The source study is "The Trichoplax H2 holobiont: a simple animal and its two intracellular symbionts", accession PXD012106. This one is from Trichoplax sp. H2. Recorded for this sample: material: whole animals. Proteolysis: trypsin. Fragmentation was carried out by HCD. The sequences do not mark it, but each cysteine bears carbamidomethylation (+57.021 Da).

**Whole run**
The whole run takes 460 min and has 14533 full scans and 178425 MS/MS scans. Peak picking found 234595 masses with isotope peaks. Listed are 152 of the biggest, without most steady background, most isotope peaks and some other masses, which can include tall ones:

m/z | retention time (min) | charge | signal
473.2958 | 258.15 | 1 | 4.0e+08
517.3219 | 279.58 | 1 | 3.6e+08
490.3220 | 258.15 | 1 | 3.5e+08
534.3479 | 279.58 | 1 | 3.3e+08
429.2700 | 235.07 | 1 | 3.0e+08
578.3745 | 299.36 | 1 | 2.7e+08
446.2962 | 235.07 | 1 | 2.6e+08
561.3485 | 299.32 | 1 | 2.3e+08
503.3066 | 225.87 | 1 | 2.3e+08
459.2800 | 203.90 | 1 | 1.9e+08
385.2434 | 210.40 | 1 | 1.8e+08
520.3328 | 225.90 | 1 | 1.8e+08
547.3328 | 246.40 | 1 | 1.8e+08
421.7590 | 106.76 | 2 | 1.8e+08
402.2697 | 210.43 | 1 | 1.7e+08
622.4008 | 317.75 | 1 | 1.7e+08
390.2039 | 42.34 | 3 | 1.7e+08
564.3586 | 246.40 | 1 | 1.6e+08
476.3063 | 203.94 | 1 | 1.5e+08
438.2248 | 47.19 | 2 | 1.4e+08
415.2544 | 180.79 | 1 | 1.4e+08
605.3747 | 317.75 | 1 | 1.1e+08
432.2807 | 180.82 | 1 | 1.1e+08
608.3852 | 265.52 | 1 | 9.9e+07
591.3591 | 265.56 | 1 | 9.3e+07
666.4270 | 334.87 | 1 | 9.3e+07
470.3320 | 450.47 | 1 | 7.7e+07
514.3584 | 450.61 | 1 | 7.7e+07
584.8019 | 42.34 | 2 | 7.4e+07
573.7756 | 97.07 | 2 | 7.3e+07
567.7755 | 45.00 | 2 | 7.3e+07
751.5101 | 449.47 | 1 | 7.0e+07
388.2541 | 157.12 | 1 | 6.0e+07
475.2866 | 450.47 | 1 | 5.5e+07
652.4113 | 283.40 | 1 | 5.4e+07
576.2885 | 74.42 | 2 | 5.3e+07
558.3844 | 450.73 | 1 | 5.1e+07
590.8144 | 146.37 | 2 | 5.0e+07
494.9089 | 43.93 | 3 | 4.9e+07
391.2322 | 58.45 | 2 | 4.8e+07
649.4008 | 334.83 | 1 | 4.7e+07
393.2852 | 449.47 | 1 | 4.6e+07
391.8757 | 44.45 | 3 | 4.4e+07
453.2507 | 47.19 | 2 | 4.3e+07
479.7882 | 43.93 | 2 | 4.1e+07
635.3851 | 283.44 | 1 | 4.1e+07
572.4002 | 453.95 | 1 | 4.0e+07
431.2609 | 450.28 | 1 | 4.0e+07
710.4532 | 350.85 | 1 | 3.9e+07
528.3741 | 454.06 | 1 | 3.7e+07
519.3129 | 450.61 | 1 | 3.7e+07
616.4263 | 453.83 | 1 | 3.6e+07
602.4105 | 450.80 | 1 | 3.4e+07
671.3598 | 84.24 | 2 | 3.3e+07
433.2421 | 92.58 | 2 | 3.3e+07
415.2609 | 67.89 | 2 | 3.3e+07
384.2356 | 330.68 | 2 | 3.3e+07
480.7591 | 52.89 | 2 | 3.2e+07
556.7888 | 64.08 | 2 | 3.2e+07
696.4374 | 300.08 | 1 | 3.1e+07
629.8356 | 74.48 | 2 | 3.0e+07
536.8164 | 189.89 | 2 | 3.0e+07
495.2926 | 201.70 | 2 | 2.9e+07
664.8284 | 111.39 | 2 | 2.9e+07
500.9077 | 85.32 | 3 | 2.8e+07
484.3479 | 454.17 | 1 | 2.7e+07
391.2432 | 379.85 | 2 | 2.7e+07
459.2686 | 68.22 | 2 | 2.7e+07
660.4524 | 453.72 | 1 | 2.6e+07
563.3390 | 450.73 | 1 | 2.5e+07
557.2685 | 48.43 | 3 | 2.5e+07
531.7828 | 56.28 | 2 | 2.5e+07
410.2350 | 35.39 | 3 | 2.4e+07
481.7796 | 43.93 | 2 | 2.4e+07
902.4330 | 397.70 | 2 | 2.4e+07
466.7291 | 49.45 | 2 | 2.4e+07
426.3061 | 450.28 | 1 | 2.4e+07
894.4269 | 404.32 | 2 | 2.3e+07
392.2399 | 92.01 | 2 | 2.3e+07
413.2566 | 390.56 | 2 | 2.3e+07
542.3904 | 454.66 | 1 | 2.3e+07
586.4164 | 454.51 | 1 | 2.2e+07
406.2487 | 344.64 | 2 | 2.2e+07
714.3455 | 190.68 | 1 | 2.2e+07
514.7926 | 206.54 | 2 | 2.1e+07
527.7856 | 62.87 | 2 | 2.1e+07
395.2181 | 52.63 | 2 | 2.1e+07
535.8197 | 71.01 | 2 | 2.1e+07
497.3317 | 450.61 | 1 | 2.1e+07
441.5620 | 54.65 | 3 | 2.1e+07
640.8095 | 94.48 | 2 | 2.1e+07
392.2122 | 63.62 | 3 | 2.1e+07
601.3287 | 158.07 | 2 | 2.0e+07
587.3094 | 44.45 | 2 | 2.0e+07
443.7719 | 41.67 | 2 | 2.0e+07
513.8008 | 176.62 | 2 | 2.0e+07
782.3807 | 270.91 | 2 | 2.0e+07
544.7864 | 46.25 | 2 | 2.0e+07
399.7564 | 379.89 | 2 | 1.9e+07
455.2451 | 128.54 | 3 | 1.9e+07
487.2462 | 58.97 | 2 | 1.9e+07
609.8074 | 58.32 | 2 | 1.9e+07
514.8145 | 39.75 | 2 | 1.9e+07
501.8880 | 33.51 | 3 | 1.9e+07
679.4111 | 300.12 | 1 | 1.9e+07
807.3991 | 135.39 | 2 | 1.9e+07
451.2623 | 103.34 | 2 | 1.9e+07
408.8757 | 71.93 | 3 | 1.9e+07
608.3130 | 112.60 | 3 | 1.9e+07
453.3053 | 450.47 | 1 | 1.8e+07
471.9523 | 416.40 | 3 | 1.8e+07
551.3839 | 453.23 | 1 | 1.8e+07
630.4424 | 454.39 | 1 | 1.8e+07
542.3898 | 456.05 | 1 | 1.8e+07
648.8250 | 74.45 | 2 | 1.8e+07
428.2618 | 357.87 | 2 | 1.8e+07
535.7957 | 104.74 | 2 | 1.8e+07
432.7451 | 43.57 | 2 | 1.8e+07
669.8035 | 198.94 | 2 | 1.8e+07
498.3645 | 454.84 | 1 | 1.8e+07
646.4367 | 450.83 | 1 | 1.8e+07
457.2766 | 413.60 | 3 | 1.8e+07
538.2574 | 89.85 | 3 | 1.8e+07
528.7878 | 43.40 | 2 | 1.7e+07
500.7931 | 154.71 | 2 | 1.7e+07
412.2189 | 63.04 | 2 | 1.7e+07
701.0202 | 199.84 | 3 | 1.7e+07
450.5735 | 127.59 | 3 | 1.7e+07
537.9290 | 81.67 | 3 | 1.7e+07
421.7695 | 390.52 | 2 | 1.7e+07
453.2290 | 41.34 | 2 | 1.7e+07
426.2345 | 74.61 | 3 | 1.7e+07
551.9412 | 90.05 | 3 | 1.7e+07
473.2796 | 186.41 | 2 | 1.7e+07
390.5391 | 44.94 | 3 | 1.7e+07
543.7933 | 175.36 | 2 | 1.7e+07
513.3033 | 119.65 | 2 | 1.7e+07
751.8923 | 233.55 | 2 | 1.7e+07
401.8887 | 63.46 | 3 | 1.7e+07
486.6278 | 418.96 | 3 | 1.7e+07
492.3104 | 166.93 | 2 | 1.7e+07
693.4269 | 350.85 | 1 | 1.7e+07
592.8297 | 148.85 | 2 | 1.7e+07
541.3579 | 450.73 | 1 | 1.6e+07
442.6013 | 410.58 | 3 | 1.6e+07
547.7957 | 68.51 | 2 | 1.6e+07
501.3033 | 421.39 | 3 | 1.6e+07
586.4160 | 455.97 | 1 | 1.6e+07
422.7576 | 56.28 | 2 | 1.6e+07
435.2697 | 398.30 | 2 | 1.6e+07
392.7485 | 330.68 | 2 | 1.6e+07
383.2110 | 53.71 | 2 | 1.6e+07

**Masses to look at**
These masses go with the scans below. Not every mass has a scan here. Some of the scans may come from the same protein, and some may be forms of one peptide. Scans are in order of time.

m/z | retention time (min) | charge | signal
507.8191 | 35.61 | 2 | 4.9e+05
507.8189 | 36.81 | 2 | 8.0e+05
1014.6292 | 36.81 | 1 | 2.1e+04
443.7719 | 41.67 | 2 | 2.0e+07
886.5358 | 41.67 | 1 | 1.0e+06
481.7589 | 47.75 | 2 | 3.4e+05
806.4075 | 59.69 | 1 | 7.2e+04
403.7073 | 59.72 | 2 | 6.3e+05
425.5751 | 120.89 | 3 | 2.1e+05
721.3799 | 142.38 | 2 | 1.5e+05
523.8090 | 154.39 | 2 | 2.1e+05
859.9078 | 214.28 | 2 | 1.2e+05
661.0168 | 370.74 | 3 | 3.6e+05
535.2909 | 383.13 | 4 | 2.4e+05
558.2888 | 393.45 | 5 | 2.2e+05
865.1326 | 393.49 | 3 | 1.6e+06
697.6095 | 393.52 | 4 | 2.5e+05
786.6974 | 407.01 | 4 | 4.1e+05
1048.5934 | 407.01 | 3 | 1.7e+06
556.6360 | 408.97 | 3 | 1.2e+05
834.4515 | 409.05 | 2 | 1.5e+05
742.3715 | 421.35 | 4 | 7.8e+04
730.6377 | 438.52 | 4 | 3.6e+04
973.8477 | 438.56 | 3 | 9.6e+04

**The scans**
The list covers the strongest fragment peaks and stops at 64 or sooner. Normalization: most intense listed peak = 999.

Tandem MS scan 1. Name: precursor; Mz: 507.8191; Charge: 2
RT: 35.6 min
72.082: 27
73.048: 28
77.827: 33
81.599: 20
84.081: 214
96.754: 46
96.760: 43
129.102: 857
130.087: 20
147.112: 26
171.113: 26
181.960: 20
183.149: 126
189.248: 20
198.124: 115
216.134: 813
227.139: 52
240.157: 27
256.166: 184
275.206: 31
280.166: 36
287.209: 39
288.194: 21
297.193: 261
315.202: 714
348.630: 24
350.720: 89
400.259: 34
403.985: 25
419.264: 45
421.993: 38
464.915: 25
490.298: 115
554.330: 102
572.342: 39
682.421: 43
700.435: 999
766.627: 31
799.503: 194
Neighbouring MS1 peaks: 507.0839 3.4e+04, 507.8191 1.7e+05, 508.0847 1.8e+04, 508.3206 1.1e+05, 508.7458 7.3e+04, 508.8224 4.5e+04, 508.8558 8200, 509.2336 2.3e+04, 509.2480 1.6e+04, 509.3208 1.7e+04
Candidates:
#1 SKVPIAGSKK [high, 99%]
Matched peaks: 147.112 y1, 275.206 y2, 419.264 y4, 490.298 y5, 700.435 y7, 350.720 y7²⁺, 799.503 y8, 400.259 y8²⁺, 216.134 b2, 315.202 b3, 129.102 y1-H2O, 130.087 y1-NH3, 682.421 y7-H2O, 198.124 b2-H2O, 297.193 b3-H2O, 287.209 a3, 554.330 int PIAGSK, 72.082 imm V, 84.081 imm K-NH3

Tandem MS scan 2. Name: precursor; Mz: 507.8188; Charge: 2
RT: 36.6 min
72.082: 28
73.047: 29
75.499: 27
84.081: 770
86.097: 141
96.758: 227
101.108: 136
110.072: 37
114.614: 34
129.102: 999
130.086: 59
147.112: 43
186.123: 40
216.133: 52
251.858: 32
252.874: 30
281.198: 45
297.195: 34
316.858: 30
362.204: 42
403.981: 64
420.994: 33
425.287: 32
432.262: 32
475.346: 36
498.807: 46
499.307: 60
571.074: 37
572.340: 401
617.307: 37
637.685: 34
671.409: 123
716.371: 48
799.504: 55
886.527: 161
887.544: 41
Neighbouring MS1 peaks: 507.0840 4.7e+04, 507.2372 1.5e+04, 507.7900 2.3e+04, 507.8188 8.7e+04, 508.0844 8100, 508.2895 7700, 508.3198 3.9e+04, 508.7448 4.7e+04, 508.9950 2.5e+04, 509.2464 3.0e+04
Candidates:
#1 KSKVPIAGSK [high, 99%]
Matched peaks: 147.112 y1, 362.204 y4, 572.340 y6, 671.409 y7, 799.504 y8, 216.133 b2, 129.102 y1-H2O, 130.086 y1-NH3, 425.287 b4-H2O, 101.108 a1, 499.307 parent-NH3²⁺, 72.082 imm V, 84.081 imm K-NH3, 86.097 imm L/I

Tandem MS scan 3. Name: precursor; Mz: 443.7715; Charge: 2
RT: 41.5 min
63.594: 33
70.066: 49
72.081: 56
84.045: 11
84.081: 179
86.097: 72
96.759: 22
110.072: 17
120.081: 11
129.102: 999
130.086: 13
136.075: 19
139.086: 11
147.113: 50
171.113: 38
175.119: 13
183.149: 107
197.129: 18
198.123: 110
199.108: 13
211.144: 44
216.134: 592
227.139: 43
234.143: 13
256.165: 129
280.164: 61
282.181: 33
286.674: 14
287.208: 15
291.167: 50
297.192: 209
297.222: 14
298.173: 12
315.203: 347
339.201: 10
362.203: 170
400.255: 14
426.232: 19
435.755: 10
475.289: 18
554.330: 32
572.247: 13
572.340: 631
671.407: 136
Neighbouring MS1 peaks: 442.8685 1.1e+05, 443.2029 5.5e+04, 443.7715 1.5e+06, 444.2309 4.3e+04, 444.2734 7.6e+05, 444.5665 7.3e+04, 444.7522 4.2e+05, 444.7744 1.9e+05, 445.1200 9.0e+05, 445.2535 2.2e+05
Relative to scan 2, the neutral mass is about 128.09 Da lighter. Shared peaks include scan 2's y1, y4, y6 and y7.
Candidates:
#1 SKVPIAGSK [high, 99%]
Matched peaks: 147.113 y1, 234.143 y2, 291.167 y3, 362.203 y4, 475.289 y5, 572.340 y6, 286.674 y6²⁺, 671.407 y7, 400.255 y8²⁺, 216.134 b2, 315.203 b3, 129.102 y1-H2O, 130.086 y1-NH3, 554.330 y6-H2O, 198.123 b2-H2O, 199.108 b2-NH3, 297.192 b3-H2O, 298.173 b3-NH3, 287.208 a3, 183.149 int PI-CO, 197.129 int VP, 211.144 int PI, 282.181 int PIA, 339.201 int PIAG, 426.232 int PIAGS, 70.066 imm P, 72.081 imm V, 84.081 imm K-NH3, 86.097 imm L/I

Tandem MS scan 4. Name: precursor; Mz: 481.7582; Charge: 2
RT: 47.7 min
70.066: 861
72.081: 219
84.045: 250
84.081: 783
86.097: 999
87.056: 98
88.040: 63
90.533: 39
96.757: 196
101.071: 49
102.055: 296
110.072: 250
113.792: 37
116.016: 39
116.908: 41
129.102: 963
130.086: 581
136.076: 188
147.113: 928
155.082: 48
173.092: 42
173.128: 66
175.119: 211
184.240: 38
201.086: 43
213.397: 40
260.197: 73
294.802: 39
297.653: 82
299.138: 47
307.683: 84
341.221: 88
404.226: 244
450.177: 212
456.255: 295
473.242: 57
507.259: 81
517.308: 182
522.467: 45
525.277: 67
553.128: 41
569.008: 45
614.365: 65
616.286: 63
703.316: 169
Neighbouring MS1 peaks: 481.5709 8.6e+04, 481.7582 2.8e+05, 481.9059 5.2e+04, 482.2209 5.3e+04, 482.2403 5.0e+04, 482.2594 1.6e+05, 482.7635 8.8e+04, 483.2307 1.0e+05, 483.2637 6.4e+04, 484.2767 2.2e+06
Candidates:
#1 RALDCSLK [medium, 65%]
Matched peaks: 147.113 y1, 260.197 y2, 507.259 y4, 456.255 b4, 616.286 b5, 703.316 b6, 129.102 y1-H2O, 130.086 y1-NH3, 473.242 parent-NH3²⁺, 84.081 imm K-NH3, 86.097 imm L/I, 88.040 imm D

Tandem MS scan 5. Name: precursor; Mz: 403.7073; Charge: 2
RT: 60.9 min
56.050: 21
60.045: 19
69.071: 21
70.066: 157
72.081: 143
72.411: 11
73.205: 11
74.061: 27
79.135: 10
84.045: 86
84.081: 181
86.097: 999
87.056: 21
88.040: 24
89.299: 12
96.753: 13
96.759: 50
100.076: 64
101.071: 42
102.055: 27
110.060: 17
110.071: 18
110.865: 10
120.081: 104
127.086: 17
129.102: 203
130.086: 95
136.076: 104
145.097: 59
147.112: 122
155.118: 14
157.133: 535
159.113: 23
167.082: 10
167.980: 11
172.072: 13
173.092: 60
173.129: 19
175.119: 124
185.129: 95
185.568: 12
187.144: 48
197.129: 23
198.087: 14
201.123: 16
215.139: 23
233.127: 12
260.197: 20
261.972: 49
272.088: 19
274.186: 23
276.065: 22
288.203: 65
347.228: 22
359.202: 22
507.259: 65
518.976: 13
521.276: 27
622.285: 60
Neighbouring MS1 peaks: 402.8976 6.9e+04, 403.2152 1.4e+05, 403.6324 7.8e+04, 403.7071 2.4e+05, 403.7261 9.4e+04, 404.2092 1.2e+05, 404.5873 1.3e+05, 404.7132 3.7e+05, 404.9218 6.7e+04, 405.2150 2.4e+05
Candidates:
#1 ALDCSLK [high, 98%]
Matched peaks: 147.112 y1, 260.197 y2, 347.228 y3, 507.259 y4, 622.285 y5, 185.129 b2, 129.102 y1-H2O, 130.086 y1-NH3, 157.133 a2, 173.129 int SL-CO, 201.123 int SL, 276.065 int DC, 60.045 imm S, 84.081 imm K-NH3, 86.097 imm L/I, 88.040 imm D

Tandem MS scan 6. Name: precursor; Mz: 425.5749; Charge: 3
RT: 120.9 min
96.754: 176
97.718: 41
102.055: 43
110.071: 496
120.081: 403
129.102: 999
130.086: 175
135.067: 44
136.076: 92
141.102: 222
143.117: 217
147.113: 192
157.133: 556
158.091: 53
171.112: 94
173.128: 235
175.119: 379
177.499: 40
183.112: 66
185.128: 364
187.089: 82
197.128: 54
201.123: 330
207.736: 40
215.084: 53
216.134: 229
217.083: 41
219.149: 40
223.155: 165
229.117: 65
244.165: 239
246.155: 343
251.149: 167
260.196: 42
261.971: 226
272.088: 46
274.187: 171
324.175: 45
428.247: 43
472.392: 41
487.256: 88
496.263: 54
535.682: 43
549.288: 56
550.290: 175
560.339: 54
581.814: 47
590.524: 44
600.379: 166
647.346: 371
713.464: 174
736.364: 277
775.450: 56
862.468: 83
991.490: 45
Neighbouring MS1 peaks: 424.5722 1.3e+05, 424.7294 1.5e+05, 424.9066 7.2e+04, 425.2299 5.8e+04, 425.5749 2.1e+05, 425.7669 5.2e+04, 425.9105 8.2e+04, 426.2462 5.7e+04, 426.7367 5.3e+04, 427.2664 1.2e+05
Candidates:
#1 LAVESKPFEVR [high, 99%]
Matched peaks: 175.119 y1, 274.187 y2, 550.290 y4, 647.346 y5, 324.175 y5²⁺, 775.450 y6, 862.468 y7, 496.263 y8²⁺, 185.128 b2, 158.091 y1-NH3, 487.256 y8-H2O²⁺, 157.133 a2, 102.055 imm E, 120.081 imm F

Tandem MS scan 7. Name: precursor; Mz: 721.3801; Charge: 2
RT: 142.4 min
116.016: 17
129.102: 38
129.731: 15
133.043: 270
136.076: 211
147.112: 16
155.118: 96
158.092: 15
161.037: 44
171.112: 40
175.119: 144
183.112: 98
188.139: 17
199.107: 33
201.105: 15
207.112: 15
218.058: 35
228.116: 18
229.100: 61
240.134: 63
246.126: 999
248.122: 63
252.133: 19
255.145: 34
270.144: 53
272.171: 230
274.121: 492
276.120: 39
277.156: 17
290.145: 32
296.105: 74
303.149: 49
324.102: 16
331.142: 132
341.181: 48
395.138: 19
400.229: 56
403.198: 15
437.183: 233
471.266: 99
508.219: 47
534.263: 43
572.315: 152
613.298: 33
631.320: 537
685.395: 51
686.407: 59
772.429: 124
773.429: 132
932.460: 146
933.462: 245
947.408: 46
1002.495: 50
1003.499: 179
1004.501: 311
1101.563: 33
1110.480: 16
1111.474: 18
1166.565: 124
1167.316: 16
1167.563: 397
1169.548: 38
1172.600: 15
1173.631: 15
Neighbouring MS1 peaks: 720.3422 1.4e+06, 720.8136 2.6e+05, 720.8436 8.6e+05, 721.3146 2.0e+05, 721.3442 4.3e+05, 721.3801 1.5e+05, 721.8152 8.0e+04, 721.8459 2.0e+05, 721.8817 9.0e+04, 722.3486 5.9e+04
Candidates:
#1 TPAAVLEENEQLK [fairly high, 90%]
Matched peaks: 147.112 y1, 1002.495 y8, 1101.563 y9, 1172.600 y10, 199.107 b2, 270.144 b3, 341.181 b4, 129.102 y1-H2O, 252.133 b3-H2O, 171.112 a2
Probable second peptide in the scan: CLYACSLTAQPR, charge 2, m/z 720.34; its peaks: 175.119 y1, 272.171 y2, 274.121 b2, 400.229 y3, 437.183 b3, 471.266 y4, 508.219 b4, 572.315 y5, 685.395 y6, 772.429 y7, 932.460 y8, 1003.499 y9

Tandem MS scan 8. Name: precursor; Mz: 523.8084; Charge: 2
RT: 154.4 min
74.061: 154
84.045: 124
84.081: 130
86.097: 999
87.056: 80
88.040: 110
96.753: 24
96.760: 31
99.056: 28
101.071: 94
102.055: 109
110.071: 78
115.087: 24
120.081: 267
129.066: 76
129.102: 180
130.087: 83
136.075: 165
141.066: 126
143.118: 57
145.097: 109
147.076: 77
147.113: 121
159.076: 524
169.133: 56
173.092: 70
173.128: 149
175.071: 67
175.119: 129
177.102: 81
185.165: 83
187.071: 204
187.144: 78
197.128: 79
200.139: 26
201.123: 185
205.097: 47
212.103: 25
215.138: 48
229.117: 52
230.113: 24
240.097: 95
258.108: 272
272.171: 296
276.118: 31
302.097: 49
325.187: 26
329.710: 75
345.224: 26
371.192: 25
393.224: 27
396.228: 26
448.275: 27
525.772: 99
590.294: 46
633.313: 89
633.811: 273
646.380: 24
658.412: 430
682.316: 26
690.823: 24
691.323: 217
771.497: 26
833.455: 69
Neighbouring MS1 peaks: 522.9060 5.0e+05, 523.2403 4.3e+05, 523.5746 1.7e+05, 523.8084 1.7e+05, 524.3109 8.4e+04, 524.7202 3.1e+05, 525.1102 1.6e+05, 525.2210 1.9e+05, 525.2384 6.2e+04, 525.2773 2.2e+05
Candidates:
#1 SSTIPLTLSK [high, 99%]
Matched peaks: 147.113 y1, 448.275 y4, 658.412 y6, 329.710 y6²⁺, 771.497 y7, 175.071 b2, 276.118 b3, 129.102 y1-H2O, 130.087 y1-NH3, 258.108 b3-H2O, 371.192 b4-H2O, 147.076 a2, 74.061 imm T, 84.081 imm K-NH3, 86.097 imm L/I

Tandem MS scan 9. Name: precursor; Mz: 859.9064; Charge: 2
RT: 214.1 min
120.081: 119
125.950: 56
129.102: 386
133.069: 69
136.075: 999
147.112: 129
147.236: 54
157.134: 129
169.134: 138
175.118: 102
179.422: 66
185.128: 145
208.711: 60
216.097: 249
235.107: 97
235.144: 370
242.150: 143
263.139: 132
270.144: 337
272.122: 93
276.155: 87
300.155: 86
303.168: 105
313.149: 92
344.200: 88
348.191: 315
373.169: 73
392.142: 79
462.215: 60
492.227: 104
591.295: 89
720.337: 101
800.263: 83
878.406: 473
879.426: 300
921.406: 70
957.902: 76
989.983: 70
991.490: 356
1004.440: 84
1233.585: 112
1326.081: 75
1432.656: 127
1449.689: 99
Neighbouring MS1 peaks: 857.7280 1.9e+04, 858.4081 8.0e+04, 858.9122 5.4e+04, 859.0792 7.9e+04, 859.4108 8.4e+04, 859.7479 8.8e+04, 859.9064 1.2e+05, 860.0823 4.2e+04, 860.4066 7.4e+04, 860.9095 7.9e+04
Candidates:
#1 (ac)-AGVDTNQISAEVTDEK [high, 99%]
Matched peaks: 147.112 y1, 276.155 y2, 492.227 y4, 591.295 y5, 720.337 y6, 878.406 y8, 991.490 y9, 1233.585 y11, 270.144 b3, 129.102 y1-H2O, 373.169 y3-H2O, 242.150 a3, 272.122 int GVD, 300.155 int AEV

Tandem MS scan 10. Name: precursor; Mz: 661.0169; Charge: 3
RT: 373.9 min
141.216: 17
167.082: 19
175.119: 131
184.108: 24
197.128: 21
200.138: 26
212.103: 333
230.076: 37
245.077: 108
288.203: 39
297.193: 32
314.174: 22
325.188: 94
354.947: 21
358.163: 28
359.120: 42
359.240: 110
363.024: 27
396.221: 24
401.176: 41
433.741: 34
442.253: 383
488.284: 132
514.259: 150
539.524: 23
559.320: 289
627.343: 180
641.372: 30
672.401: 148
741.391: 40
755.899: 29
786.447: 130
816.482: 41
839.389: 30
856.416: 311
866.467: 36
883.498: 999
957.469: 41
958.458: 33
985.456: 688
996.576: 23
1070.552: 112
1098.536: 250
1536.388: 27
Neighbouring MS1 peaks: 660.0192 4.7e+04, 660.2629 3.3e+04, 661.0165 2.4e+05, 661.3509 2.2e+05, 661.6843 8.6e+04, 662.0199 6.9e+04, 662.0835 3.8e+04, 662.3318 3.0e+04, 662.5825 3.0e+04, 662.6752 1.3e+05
Candidates:
#1 REDLLNDEIPNIAEALR [high, 99%]
Matched peaks: 175.119 y1, 288.203 y2, 359.240 y3, 488.284 y4, 559.320 y5, 672.401 y6, 786.447 y7, 883.498 y8, 442.253 y8²⁺, 996.576 y9, 401.176 b3, 514.259 b4, 627.343 b5, 314.174 b5²⁺, 741.391 b6, 856.416 b7, 985.456 b8, 1098.536 b9, 866.467 y8-NH3, 433.741 y8-NH3²⁺, 839.389 b7-NH3, 957.469 a8, 1070.552 a9, 184.108 int PN-CO, 212.103 int PN, 230.076 int ND, 245.077 int ED, 325.188 int IPN, 358.163 int EDL, 359.120 int NDE, 396.221 int PNIA

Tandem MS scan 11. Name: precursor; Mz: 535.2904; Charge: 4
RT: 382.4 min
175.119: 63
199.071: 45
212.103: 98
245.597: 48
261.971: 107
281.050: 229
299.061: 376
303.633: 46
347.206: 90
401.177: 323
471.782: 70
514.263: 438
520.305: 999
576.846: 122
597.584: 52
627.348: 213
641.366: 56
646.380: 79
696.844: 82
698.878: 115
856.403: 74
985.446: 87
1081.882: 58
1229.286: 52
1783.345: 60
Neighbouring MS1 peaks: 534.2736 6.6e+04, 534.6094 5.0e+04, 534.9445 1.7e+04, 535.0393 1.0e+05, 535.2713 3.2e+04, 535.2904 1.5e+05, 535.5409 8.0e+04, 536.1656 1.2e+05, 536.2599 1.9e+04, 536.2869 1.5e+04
Candidates:
#1 REDLLNDEIPNIAEALRR at M+1 [high, 99%]
Matched peaks: 175.119 y1, 471.782 y8²⁺, 520.305 y9²⁺, 347.206 y9³⁺, 576.846 y10²⁺, 641.366 y11²⁺, 698.878 y12²⁺, 401.177 b3, 514.263 b4, 627.348 b5, 856.403 b7, 985.446 b8, 212.103 int PN

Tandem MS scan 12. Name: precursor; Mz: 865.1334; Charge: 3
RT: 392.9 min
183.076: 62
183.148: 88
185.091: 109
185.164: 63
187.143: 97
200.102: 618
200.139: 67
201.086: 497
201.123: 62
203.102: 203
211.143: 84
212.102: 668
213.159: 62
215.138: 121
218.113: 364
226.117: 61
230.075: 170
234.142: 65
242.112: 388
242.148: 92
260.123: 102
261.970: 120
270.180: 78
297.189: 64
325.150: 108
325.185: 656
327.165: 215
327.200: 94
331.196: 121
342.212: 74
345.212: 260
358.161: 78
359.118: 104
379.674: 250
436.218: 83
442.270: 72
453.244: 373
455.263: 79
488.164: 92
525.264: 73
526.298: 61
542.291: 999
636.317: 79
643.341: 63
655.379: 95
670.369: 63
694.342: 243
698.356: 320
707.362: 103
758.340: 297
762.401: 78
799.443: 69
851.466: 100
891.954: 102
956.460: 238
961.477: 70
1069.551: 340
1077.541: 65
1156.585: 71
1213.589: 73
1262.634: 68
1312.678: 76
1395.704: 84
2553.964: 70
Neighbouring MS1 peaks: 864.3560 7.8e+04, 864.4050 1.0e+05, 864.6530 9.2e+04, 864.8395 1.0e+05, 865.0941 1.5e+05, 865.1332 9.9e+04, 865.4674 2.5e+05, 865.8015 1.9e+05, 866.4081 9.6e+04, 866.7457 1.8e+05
Candidates:
#1 NDEELNKLLSGVTIAQGGVLPNIQA [high, 99%]
Matched peaks: 218.113 y2, 331.196 y3, 542.291 y5, 655.379 y6, 230.075 b2, 359.118 b3, 488.164 b4, 956.460 b8, 1069.551 b9, 1156.585 b10, 1213.589 b11, 1312.678 b12, 707.362 b13²⁺, 891.954 b17²⁺, 200.102 y2-H2O, 201.086 y2-NH3, 525.264 y5-NH3, 851.466 y9-NH3, 1395.704 b13-H2O, 698.356 b13-H2O²⁺, 270.180 int GVL, 325.185 int LPN, 327.200 int GGVL, 453.244 int PNIQ

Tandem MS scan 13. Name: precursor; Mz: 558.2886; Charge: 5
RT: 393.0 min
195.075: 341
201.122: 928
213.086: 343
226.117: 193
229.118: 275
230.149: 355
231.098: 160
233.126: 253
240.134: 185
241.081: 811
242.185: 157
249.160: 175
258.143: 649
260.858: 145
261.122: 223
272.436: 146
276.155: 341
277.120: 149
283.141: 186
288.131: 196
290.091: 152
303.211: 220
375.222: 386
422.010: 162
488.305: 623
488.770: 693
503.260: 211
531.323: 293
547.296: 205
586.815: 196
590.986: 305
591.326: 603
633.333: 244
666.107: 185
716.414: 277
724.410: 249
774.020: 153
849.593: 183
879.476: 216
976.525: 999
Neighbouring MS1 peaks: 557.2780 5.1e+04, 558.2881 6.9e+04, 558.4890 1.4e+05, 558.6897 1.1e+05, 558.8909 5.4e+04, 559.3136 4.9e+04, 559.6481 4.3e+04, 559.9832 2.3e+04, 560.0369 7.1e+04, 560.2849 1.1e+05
Candidates:
#1 EEWTKVEDDKFYLKPYLDLVEK [fairly high, 90%]
Matched peaks: 276.155 y2, 375.222 y3, 488.305 y4, 716.414 y6, 879.476 y7, 976.525 y8, 488.770 y8²⁺, 590.986 y14³⁺, 258.143 y2-H2O, 241.081 b2-H2O, 231.098 a2, 201.122 int VE-CO, 229.118 int VE, 230.149 int TK, 233.126 int PY-CO, 242.185 int LK, 261.122 int PY, 288.131 int WT

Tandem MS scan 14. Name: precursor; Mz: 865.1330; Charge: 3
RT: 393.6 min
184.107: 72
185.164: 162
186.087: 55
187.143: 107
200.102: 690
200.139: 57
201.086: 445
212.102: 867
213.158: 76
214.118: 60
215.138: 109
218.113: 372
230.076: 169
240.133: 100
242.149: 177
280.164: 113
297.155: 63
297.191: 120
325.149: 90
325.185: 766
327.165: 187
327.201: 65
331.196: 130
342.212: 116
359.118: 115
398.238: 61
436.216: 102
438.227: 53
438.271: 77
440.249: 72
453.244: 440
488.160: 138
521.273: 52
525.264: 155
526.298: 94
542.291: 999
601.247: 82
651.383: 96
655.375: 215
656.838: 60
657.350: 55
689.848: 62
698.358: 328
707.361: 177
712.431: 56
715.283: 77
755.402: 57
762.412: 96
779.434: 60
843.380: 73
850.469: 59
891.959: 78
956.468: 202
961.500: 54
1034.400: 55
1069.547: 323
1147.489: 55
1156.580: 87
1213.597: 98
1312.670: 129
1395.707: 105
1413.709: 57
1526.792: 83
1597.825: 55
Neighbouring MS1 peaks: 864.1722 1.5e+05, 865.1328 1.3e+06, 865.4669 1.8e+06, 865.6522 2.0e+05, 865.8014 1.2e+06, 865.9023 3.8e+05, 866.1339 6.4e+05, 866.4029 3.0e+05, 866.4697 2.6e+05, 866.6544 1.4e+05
The same precursor as scan 12. Recurring here: that scan's b11, b12, b13²⁺, b17²⁺, y2, y3, y5 and y6.
Candidates:
#1 NDEELNKLLSGVTIAQGGVLPNIQA [high, 99%]
Matched peaks: 218.113 y2, 331.196 y3, 542.291 y5, 655.375 y6, 230.076 b2, 359.118 b3, 488.160 b4, 601.247 b5, 715.283 b6, 843.380 b7, 956.468 b8, 1069.547 b9, 1156.580 b10, 1213.597 b11, 1312.670 b12, 656.838 b12²⁺, 1413.709 b13, 707.361 b13²⁺, 1526.792 b14, 1597.825 b15, 891.959 b17²⁺, 200.102 y2-H2O, 201.086 y2-NH3, 525.264 y5-NH3, 1395.707 b13-H2O, 698.358 b13-H2O²⁺, 961.500 b19-NH3²⁺, 184.107 int PN-CO, 185.164 int VL-CO, 186.087 int QG, 187.143 int TI-CO, 212.102 int PN, 213.158 int VL, 214.118 int GGV, 215.138 int TI, 242.149 int IQ, 325.185 int LPN, 327.201 int GGVL, 438.271 int LPNI, 453.244 int PNIQ

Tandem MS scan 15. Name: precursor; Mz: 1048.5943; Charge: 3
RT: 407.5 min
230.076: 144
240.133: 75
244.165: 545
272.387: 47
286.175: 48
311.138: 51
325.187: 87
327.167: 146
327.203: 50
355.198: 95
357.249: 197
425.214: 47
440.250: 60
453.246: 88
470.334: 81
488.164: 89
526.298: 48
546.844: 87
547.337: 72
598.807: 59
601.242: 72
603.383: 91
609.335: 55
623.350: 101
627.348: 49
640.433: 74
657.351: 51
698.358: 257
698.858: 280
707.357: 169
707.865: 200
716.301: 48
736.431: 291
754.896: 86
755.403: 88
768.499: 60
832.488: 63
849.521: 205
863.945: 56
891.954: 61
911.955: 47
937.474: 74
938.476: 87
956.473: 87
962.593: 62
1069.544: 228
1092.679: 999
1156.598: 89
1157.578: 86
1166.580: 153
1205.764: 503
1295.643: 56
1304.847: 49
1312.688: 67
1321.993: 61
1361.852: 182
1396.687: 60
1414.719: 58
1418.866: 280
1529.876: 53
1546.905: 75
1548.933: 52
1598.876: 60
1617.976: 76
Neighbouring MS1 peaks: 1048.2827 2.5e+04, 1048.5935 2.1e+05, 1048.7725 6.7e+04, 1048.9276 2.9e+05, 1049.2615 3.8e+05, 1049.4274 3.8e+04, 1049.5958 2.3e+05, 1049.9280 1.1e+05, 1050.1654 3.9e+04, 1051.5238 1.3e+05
Against scan 12, this peptide measures about 550.38 Da heavier. Recurring here: that scan's b2, b4, b8, b9, b10, b12, b13²⁺ and b17²⁺. Shifted by that mass: that scan's y2 to 768.499 (y7 here), y5 to 1092.679 (y10 here), y6 to 1205.764 (y11 here).
Candidates:
#1 NDEELNKLLSGVTIAQGGVLPNIQAVLLPK [high, 99%]
Matched peaks: 244.165 y2, 357.249 y3, 470.334 y4, 640.433 y6, 768.499 y7, 1092.679 y10, 546.844 y10²⁺, 1205.764 y11, 603.383 y11²⁺, 1304.847 y12, 1361.852 y13, 1418.866 y14, 1546.905 y15, 1617.976 y16, 230.076 b2, 488.164 b4, 601.242 b5, 956.473 b8, 1069.544 b9, 1156.598 b10, 1312.688 b12, 707.357 b13²⁺, 891.954 b17²⁺, 1529.876 y15-NH3, 938.476 b8-H2O, 1295.643 b12-NH3, 1396.687 b13-NH3, 698.358 b13-H2O²⁺, 698.858 b13-NH3²⁺, 754.896 b14-H2O²⁺, 755.403 b14-NH3²⁺, 911.955 b18-NH3²⁺, 286.175 int TIA, 325.187 int LPN, 327.203 int GGVL, 453.246 int PNIQ, 623.350 int PNIQAV

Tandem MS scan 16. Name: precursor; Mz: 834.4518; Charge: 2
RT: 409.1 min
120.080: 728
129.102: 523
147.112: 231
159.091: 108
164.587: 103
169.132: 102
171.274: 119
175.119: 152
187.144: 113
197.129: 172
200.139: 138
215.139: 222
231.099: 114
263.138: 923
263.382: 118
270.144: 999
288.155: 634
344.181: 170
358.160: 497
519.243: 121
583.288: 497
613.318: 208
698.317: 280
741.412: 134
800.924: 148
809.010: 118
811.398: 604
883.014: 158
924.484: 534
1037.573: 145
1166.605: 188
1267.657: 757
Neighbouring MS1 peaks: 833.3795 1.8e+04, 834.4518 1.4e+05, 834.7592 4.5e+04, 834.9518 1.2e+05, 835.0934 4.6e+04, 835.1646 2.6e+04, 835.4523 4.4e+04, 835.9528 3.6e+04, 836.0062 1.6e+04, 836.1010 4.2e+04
Candidates:
#1 SSLLTELILDCLYK [high, 99%]
Matched peaks: 147.112 y1, 583.288 y4, 698.317 y5, 811.398 y6, 924.484 y7, 1037.573 y8, 1166.605 y9, 1267.657 y10, 288.155 b3, 129.102 y1-H2O, 270.144 b3-H2O, 613.318 b6-H2O, 187.144 int LT-CO, 197.129 int LT-H2O, 215.139 int LT, 231.099 int TE, 344.181 int LTE

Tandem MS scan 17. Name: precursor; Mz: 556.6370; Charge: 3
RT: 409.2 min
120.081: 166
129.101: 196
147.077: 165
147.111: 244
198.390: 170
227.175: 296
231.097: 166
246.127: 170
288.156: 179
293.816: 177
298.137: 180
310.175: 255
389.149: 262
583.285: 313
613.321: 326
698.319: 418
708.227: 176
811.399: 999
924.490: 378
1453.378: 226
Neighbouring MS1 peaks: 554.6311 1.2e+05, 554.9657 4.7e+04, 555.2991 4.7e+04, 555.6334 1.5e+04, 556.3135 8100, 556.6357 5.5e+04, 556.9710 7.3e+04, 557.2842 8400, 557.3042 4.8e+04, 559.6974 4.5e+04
The same neutral mass as scan 16, at another charge and at about the same time. Shared peaks include that scan's b3, y1, y4, y5, y6 and y7.
Candidates:
#1 SSLLTELILDCLYK [high, 99%]
Matched peaks: 147.111 y1, 310.175 y2, 583.285 y4, 698.319 y5, 811.399 y6, 924.490 y7, 288.156 b3, 129.101 y1-H2O, 613.321 b6-H2O, 147.077 a2, 227.175 int LL, 231.097 int TE, 389.149 int LDC

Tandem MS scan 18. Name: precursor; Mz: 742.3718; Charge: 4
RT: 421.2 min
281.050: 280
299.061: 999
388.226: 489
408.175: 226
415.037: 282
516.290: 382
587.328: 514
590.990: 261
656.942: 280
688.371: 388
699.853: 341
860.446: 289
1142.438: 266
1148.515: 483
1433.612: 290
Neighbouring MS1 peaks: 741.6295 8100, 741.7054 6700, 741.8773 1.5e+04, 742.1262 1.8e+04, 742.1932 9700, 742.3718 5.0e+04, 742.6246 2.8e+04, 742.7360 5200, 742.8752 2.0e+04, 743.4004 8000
Candidates:
#1 SLSTTLLMLVESEISNVDEDTTAQVNR at M+1 [low, 55%]
Matched peaks: 388.226 y3, 516.290 y4, 587.328 y5, 688.371 y6, 1148.515 y10

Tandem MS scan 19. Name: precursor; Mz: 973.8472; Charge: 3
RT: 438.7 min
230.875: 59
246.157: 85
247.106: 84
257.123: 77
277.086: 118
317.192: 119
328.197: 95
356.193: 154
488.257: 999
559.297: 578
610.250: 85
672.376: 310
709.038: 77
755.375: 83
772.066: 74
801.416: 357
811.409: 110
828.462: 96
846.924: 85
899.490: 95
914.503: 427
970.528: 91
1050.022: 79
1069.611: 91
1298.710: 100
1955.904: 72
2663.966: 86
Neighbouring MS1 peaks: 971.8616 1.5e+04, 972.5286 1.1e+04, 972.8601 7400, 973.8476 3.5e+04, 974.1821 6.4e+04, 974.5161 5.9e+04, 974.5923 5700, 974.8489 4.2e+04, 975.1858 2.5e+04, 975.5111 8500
Candidates:
#1 VGAGAPVYLAAVM(ox)EYLAAEILELAGNAAR [fairly high, 90%]
Matched peaks: 246.157 y2, 317.192 y3, 488.257 y5, 559.297 y6, 672.376 y7, 801.416 y8, 914.503 y9, 1298.710 y13, 356.193 b5, 828.462 b9, 899.490 b10, 970.528 b11, 1069.611 b12, 328.197 a5, 257.123 int NAA, 277.086 int M(ox)E

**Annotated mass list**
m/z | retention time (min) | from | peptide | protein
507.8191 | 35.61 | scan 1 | SKVPIAGSKK | Histone H2A (B3S7K4)
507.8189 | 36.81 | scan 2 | KSKVPIAGSK | Histone H2A (B3S7K4)
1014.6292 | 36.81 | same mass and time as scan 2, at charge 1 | KSKVPIAGSK | Histone H2A (B3S7K4)
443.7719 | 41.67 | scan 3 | SKVPIAGSK | Histone H2A (B3S7K4)
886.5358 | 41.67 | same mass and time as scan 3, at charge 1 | SKVPIAGSK | Histone H2A (B3S7K4)
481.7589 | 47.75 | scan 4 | RALDCSLK (uncertain) | Cytochrome b-c1 complex subunit 7 (B3RYH5), if the peptide is right
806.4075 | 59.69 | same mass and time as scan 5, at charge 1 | ALDCSLK | Cytochrome b-c1 complex subunit 7 (B3RYH5)
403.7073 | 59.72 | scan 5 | ALDCSLK | Cytochrome b-c1 complex subunit 7 (B3RYH5)
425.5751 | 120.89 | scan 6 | LAVESKPFEVR | Cytochrome P450 (B3S5F4)
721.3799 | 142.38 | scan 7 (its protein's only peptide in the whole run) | TPAAVLEENEQLK | Uncharacterized protein (B3RV94) (rests on one peptide)
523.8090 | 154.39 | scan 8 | SSTIPLTLSK | HEAT repeat-containing protein 1 (B3S3W5)
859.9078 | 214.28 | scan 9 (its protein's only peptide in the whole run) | (ac)-AGVDTNQISAEVTDEK | Thioredoxin-like fold domain-containing protein (B3S2H2) (rests on one peptide)
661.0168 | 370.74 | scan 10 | REDLLNDEIPNIAEALR | Cytochrome b-c1 complex subunit 7 (B3RYH5)
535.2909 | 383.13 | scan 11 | REDLLNDEIPNIAEALRR at M+1 | Cytochrome b-c1 complex subunit 7 (B3RYH5)
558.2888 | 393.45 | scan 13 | EEWTKVEDDKFYLKPYLDLVEK | Cytochrome b-c1 complex subunit 7 (B3RYH5)
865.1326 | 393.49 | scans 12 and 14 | NDEELNKLLSGVTIAQGGVLPNIQA | Histone H2A (B3S7K4)
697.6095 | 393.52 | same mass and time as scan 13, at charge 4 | EEWTKVEDDKFYLKPYLDLVEK | Cytochrome b-c1 complex subunit 7 (B3RYH5)
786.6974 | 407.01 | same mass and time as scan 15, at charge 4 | NDEELNKLLSGVTIAQGGVLPNIQAVLLPK | Histone H2A (B3S7K4)
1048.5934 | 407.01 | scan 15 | NDEELNKLLSGVTIAQGGVLPNIQAVLLPK | Histone H2A (B3S7K4)
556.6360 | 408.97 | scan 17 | SSLLTELILDCLYK | HEAT repeat-containing protein 1 (B3S3W5)
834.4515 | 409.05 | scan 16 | SSLLTELILDCLYK | HEAT repeat-containing protein 1 (B3S3W5)
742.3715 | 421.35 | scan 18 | SLSTTLLMLVESEISNVDEDTTAQVNR at M+1 (uncertain) | HEAT repeat-containing protein 1 (B3S3W5), if the peptide is right
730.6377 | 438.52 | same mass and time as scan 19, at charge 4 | VGAGAPVYLAAVM(ox)EYLAAEILELAGNAAR | Histone H2A (B3S7K4)
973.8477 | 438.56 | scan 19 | VGAGAPVYLAAVM(ox)EYLAAEILELAGNAAR | Histone H2A (B3S7K4)

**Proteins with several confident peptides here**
- Scans 1, 2, 3, 12, 14, 15 and 19: 6 peptides of Histone H2A (TRIADDRAFT_64252, B3S7K4, Trichoplax adhaerens). These scans cover residues 43-71 and 89-129 of its 137 residues.
- Scans 5, 10, 11 and 13: 4 peptides of Cytochrome b-c1 complex subunit 7 (TRIADDRAFT_63961, B3RYH5, Trichoplax adhaerens). These scans cover residues 42-59, 75-81 and 88-109 of its 120 residues. Scan 4 may belong here too.
- Scans 8, 16 and 17: 2 peptides of HEAT repeat-containing protein 1 (TRIADDRAFT_58870, B3S3W5, Trichoplax adhaerens). These scans cover residues 1095-1104 and 1905-1918 of its 2061 residues. Scan 18 may belong here too.